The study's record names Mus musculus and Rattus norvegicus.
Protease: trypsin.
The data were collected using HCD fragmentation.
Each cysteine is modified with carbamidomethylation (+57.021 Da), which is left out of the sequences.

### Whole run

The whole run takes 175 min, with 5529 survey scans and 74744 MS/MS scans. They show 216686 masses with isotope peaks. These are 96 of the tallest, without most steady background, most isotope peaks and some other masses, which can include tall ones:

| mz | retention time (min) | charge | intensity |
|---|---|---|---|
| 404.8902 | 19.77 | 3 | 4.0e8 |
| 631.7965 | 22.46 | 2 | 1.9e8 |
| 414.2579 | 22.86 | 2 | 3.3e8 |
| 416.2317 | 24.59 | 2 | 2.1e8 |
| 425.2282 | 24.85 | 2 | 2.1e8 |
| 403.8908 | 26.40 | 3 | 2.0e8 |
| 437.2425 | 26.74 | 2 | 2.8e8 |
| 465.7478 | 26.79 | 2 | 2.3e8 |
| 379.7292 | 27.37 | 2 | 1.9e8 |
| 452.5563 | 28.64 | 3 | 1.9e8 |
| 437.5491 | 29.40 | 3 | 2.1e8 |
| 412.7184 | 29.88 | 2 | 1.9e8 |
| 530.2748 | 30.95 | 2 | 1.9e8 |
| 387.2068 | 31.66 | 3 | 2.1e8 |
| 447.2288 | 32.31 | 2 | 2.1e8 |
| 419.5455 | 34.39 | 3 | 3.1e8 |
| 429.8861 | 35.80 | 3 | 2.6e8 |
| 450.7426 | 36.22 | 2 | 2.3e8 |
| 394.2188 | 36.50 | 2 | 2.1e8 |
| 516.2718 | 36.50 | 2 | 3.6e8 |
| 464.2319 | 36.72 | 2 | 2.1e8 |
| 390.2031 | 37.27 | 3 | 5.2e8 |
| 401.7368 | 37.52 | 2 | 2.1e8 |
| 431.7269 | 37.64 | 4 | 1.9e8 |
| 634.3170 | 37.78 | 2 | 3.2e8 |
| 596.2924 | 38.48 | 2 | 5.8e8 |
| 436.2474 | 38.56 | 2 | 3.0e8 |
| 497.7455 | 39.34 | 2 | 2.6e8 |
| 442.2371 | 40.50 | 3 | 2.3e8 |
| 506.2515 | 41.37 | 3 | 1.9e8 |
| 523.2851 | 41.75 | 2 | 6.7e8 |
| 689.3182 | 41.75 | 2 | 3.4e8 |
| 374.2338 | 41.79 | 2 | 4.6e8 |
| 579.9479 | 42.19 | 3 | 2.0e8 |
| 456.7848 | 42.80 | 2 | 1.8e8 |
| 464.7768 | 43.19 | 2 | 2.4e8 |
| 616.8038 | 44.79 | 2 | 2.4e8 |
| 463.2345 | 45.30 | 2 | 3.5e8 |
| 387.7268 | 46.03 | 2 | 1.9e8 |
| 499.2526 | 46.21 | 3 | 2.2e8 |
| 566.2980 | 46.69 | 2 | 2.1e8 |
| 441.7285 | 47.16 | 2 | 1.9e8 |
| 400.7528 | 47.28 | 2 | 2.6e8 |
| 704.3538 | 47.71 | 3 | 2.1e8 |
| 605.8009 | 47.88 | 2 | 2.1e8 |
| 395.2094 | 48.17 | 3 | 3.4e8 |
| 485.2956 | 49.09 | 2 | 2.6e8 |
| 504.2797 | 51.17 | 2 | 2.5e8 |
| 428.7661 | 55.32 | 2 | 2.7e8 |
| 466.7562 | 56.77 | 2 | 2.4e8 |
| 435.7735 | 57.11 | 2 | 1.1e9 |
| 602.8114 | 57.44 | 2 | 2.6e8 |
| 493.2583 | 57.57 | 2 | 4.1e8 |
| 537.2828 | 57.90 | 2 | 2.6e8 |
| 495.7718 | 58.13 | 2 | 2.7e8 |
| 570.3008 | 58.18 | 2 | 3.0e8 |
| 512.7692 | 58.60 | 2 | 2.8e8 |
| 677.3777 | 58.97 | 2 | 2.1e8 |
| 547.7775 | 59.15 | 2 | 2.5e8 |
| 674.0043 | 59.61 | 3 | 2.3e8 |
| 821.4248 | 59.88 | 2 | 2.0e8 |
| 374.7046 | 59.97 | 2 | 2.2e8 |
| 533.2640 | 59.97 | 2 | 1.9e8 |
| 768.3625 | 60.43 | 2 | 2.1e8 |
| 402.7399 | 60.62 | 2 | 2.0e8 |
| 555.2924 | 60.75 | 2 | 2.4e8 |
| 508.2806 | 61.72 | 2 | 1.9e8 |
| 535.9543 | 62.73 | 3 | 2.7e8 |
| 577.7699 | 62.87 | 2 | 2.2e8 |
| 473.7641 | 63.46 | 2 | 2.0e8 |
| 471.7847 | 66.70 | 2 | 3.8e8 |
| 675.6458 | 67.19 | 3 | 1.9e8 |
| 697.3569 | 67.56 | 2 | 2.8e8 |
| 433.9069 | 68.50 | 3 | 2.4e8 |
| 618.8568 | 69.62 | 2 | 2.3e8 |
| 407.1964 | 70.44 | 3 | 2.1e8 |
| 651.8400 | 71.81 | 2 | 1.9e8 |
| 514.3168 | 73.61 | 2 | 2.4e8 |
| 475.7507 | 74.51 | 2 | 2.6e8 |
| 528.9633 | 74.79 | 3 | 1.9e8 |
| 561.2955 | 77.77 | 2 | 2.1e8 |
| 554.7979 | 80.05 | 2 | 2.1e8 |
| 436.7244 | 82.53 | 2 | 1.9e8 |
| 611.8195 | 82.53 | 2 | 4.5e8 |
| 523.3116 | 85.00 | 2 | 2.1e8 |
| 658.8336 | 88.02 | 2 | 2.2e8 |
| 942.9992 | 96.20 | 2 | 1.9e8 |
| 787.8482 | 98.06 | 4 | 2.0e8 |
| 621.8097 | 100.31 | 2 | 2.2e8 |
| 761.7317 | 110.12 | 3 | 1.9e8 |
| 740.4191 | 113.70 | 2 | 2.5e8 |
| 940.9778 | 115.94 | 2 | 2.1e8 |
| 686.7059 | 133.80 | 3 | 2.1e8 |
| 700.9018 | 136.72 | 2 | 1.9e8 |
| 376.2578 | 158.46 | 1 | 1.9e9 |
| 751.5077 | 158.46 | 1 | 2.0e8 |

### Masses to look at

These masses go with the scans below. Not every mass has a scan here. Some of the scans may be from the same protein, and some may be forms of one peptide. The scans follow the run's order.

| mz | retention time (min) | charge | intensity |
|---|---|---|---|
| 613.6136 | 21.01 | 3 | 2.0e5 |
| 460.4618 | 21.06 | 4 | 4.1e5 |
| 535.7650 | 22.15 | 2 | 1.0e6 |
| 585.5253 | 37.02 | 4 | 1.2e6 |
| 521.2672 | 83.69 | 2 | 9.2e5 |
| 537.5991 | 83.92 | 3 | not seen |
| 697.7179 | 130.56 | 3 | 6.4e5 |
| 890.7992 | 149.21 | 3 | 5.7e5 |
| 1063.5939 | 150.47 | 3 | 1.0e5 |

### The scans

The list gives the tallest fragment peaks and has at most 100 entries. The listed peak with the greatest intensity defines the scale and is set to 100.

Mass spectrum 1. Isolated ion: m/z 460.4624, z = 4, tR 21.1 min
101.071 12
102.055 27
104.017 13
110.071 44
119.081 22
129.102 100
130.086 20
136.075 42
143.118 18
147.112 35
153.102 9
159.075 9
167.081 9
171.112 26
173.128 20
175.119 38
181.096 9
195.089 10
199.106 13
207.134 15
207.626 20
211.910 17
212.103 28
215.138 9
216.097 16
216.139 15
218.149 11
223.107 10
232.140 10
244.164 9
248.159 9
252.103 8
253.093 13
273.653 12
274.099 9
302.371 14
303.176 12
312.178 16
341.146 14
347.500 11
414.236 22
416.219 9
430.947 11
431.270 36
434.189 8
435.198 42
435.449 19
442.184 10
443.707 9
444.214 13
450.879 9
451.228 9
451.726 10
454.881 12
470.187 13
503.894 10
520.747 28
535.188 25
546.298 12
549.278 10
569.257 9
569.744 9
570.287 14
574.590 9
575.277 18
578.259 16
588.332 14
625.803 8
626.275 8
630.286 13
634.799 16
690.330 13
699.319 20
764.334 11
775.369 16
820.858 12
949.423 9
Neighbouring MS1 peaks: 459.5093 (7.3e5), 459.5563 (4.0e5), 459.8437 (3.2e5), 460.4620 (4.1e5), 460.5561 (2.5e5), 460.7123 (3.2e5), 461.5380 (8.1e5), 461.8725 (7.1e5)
Peptide matches:
- TPNEEIDHQNDDQRK (prob. 99%)
Matched peaks:
ion	m/z
y1-18	129.102
immonium H	110.071
y14^4+	435.198
y3	431.270
y1	147.112
y8^2+	520.747
immonium E	102.055
a2	171.112
y3-17^2+	207.626
y1-17	130.086
y11^2+	699.319
y14^4+ iso1	435.449
y9^2+	578.259
y10^2+	634.799
y6	775.369
y3^2+	216.139
int PNE	341.146
b2	199.106
int PNEE	470.187
y4^2+	273.653
immonium Q	101.071
y4	546.298
y13^2+	820.858
y8^3+	347.500
b4	442.184
b2-18	181.096
y9-17^2+	569.744
y9-18^2+	569.257
y7-17^2+	443.707
y10-18^2+	625.803

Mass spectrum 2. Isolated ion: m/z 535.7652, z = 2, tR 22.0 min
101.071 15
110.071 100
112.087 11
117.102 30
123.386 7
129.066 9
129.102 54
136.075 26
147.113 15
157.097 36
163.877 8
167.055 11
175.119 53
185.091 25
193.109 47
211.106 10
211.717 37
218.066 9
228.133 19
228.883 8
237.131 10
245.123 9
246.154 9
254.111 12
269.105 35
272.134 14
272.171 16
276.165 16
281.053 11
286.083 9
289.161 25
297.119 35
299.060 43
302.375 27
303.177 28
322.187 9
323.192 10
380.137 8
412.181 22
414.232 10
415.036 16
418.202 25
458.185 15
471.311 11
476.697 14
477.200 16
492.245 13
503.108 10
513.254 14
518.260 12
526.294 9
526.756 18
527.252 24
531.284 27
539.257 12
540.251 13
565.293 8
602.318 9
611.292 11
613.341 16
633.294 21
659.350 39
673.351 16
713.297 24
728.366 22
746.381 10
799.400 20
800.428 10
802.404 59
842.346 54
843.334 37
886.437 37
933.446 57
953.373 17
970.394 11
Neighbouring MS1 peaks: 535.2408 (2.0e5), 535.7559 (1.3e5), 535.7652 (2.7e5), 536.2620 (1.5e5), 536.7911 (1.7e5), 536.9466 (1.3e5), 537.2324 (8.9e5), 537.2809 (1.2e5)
Peptide matches:
- SPSADSIHTR (prob. 99%)
Matched peaks:
ion	m/z
immonium H	110.071
y1	175.119
y8	886.437
a2	157.097
b2	185.091
prec-17^2+	527.252
y6	728.366
y7	799.400
prec-18^2+	526.756
y2	276.165
y5	613.341
b5	458.185
y9^2+	492.245
b3-18	254.111
immonium R-17	112.087
y4	526.294

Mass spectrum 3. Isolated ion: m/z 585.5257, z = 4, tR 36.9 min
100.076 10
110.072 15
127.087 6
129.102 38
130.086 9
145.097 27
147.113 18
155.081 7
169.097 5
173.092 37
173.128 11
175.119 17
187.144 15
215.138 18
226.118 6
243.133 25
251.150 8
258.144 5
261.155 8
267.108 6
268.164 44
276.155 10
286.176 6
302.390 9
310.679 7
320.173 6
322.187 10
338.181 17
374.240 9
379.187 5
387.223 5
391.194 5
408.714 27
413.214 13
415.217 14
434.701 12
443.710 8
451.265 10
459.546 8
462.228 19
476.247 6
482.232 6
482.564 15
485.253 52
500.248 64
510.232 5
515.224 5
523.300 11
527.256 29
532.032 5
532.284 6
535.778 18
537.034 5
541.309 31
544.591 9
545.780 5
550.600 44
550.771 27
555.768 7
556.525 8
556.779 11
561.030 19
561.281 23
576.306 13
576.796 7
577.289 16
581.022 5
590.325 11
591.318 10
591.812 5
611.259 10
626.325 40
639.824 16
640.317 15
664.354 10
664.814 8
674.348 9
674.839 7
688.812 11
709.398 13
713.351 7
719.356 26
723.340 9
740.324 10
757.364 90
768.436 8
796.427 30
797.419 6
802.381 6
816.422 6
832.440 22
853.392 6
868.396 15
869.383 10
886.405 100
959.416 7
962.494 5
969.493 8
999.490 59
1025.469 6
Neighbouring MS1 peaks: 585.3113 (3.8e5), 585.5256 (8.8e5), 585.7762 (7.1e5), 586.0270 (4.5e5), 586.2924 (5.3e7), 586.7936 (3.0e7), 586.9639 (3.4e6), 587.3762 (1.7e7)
Peptide matches: no peptide assigned
Several fragments fit a peptide of similar m/z: ATLEMVNHEK (2+), giving y1 147.113, b2 173.092, y2 276.155, b3 286.176, y3 413.214, b4 415.217, y4 527.256, y5 626.325, y6 757.364, y7 886.405, y8 999.490, b9 1025.469

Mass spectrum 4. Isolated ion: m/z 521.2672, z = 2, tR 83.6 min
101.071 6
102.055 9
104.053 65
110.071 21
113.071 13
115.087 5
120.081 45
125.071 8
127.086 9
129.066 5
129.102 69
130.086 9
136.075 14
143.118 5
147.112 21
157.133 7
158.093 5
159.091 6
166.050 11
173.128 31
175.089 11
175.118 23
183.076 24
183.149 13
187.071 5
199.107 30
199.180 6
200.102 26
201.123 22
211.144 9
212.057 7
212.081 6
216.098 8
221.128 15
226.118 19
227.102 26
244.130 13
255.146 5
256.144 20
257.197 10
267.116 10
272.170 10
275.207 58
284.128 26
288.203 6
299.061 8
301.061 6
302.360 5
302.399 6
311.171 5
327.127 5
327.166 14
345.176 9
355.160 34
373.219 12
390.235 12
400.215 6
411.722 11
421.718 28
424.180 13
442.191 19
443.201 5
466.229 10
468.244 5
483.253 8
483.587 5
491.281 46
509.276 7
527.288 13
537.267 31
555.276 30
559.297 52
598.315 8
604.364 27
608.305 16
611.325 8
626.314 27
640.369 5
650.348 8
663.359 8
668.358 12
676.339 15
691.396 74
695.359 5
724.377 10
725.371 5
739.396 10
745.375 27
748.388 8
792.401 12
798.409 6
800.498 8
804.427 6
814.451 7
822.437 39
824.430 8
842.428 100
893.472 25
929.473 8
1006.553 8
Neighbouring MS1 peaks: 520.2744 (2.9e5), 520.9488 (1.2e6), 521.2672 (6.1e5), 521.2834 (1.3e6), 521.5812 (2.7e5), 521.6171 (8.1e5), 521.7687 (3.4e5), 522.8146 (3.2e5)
Peptide matches:
- AQPWWTPR (prob. 95%)
Matched peaks:
ion	m/z
y6	842.428
y4	559.297
y6^2+	421.718
y5	745.375
b2	200.102
b2-17	183.076
y1	175.118
y3	373.219
y2	272.170
immonium W	159.091
immonium Q	101.071
y2-17	255.146
y1-17	158.093

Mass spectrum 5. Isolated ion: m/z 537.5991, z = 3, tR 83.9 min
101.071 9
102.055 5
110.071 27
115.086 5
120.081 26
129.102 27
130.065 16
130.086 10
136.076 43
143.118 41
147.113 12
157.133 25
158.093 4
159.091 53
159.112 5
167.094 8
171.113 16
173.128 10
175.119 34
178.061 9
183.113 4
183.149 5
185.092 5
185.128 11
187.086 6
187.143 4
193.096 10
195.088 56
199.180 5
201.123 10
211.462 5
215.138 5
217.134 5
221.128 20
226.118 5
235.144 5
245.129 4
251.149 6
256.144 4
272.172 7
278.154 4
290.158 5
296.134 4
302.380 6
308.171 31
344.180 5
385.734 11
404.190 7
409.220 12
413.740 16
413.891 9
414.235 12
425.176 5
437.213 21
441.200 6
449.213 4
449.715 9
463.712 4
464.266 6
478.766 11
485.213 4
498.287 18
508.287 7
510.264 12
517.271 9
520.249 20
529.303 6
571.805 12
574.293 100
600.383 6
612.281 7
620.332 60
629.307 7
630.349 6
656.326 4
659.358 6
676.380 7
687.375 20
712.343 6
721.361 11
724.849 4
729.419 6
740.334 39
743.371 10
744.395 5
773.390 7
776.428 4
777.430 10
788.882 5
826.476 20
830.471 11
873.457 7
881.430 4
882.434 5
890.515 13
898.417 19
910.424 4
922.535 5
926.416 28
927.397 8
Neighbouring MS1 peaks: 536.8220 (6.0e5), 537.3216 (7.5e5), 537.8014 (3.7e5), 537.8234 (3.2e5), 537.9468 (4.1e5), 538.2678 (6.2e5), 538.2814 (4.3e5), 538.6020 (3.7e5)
Peptide matches:
- GEAPLFPQDPAPTDR (prob. 60%)
Matched peaks:
ion	m/z
y1	175.119
immonium F	120.081
immonium Q	101.071
b7	712.343
y8-18^2+	441.200
immonium E	102.055
y8-18	881.430
y1-17	158.093
y6	656.326

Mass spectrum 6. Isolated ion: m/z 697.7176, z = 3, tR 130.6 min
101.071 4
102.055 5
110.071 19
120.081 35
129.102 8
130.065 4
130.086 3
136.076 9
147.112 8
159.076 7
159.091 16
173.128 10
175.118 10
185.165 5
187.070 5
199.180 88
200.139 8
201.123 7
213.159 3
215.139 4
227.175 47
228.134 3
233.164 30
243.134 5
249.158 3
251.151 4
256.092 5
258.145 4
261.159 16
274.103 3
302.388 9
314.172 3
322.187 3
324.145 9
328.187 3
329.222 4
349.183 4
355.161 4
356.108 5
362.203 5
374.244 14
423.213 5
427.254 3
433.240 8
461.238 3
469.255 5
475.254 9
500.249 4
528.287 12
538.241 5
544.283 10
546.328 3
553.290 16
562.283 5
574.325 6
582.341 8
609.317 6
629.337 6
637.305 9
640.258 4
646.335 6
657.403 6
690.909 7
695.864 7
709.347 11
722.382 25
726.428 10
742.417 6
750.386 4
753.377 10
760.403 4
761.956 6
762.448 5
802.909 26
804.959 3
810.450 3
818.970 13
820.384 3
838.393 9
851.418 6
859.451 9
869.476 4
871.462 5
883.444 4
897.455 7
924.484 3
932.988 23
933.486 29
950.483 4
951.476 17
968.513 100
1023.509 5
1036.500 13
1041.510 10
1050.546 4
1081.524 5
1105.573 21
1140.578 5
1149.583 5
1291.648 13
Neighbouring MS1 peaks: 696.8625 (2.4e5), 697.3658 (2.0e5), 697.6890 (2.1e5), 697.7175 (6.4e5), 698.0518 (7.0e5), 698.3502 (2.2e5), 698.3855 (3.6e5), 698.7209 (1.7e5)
Peptide matches:
- LIFIVDVWHPELTPQQR (prob. 99%)
Matched peaks:
ion	m/z
y8	968.513
a2	199.180
b2	227.175
immonium F	120.081
int IF-28	233.164
y15^2+ iso1	933.486
y13^2+	802.909
y15^2+	932.988
y9	1105.573
immonium H	110.071
int IF	261.159
immonium W	159.091
y9^2+	553.290
b3	374.244
y10	1291.648
y4	528.287
y1	175.118
y12^2+	753.377
y9-18^2+	544.283
int WH	324.145
int FIVD	475.254
y14^2+	859.451
y11^2+	695.864
y5	629.337
y6	742.417
y10^2+	646.335
int EL	243.134
immonium E	102.055
int DVWH	538.241
int VWH	423.213
int IV-28	185.165
y7	871.462
int VDVW	500.249
immonium Q	101.071
int LT	215.139
int IVD	328.187
int VDV	314.172
int IVDV	427.254
int IV	213.159
Another precursor seems to contribute: DASVAEAWLLGQEPYLSSR (3+), giving b2 187.070, b3 274.103, y3 349.183, y6 722.382, y7 851.418, y9 1036.500, y10 1149.583

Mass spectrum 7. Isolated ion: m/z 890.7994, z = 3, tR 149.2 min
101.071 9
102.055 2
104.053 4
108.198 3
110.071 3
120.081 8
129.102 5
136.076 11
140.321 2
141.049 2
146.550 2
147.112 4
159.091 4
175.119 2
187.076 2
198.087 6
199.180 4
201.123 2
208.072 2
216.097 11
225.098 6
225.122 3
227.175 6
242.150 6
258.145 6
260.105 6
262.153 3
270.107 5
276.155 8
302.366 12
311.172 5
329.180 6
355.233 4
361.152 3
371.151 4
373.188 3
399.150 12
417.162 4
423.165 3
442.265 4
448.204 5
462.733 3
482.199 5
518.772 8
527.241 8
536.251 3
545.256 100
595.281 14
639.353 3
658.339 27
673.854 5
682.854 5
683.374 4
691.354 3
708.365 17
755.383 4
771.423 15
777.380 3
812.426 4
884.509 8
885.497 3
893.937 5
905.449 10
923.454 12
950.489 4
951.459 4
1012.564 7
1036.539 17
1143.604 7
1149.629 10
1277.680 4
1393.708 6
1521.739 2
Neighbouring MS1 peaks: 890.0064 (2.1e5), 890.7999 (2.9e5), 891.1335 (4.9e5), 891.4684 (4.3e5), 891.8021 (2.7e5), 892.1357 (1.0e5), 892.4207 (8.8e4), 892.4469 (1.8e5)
Peptide matches:
- SHQELISQLLQSYMQLLLPGDEK (prob. 99%)
Matched peaks:
ion	m/z
y5	545.256
y6	658.339
b9	1036.539
b6	708.365
y7	771.423
b5	595.281
int PGDE	399.150
b8	923.454
immonium Y	136.076
int SQ	216.097
b8-18	905.449
b10	1149.629
immonium Q	101.071
y2	276.155
y8	884.509
y5-18	527.241
b9^2+	518.772
y10	1143.604
y9	1012.564
int QL	242.150
b2	225.098
int ISQ	329.180
int LI	227.175
int SQ-18	198.087
y2-18	258.145
int MQ	260.105
y12	1393.708
b12^2+	682.854
b4	482.199
y1-18	129.102
int ISQ-18	311.172
b12-18^2+	673.854
b15^2+	893.937
int PGD	270.107
y4	448.204
y1	147.112
int LISQ	442.265
int QLL	355.233
immonium M	104.053
b13-18^2+	755.383
b11	1277.680
b16^2+	950.489
int LI-28	199.180
b7-18	777.380
int YMQL	536.251
int MQL	373.188
immonium H	110.071
int YMQ	423.165
b11^2+	639.353
y13	1521.739
immonium E	102.055
int IS	201.123

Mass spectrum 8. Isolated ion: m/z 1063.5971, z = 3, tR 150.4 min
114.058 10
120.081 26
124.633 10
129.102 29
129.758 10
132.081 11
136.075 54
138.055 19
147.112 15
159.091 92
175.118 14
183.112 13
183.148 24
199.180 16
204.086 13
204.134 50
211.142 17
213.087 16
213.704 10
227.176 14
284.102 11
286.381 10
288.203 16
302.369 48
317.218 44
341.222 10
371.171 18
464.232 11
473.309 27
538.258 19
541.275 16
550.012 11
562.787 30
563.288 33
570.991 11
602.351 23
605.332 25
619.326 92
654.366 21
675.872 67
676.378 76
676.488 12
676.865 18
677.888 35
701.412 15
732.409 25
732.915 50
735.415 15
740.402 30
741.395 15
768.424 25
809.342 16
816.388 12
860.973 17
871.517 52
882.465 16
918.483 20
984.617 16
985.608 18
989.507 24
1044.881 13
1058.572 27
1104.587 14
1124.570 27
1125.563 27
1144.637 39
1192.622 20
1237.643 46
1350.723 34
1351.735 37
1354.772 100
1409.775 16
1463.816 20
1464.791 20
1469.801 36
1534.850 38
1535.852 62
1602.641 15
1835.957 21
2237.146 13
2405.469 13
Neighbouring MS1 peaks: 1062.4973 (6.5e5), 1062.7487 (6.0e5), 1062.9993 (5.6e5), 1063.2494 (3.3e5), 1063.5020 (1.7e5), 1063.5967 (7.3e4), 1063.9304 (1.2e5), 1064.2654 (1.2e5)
Peptide matches:
- DGGLQLRPATDLLLAWNPICLGLVEGVIGK (prob. 90%)
Matched peaks:
ion	m/z
y13	1354.772
immonium W	159.091
b12^2+	619.326
b13^2+ iso1	676.378
b13^2+	675.872
b15 iso1	1535.852
y9	871.517
y2	204.134
b12	1237.643
y3	317.218
y11	1144.637
b15	1534.850
b13 iso1	1351.735
y13^2+	677.888
b13	1350.723
b11^2+ iso1	563.288
b11^2+	562.787
b7	740.402
y1-18	129.102
b11 iso1	1125.563
b11	1124.570
y5	473.309
b14^2+	732.409
int PI-28	183.148
y6	602.351
int PICLGL	654.366
b14	1463.816
y10 iso1	985.608
int PIC	371.171
int PI	211.142
b16^2+	860.973
int LL-28	199.180
int PICLG	541.275
y10	984.617
y1	147.112
y7	701.412
b7 iso1	741.395
int LL	227.176

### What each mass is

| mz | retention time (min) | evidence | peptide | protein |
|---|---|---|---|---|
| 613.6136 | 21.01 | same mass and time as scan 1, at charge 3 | TPNEEIDHQNDDQRK | Dock7 |
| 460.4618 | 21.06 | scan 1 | TPNEEIDHQNDDQRK | Dock7 |
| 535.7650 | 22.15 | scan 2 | SPSADSIHTR | Inpp5f |
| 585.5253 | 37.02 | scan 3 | unknown | - |
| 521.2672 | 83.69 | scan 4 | AQPWWTPR | Asph |
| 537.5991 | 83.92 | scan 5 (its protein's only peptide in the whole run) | GEAPLFPQDPAPTDR (uncertain) | Sympk, if the peptide is right (rests on one peptide) |
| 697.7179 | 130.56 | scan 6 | LIFIVDVWHPELTPQQR | Asph |
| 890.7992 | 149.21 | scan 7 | SHQELISQLLQSYMQLLLPGDEK | Inpp5f |
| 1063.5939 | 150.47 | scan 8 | DGGLQLRPATDLLLAWNPICLGLVEGVIGK | Inpp5f |

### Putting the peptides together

- Scans 2, 7 and 8: 3 peptides of Phosphatidylinositide phosphatase SAC2 (Inpp5f, Q8CDA1). These scans cover residues 25-54, 594-616 and 941-950 of its 1132 residues.
- Scans 4 and 6: 2 peptides of Aspartyl/asparaginyl beta-hydroxylase (Asph, Q8BSY0). These scans cover residues 555-562 and 719-735 of its 741 residues.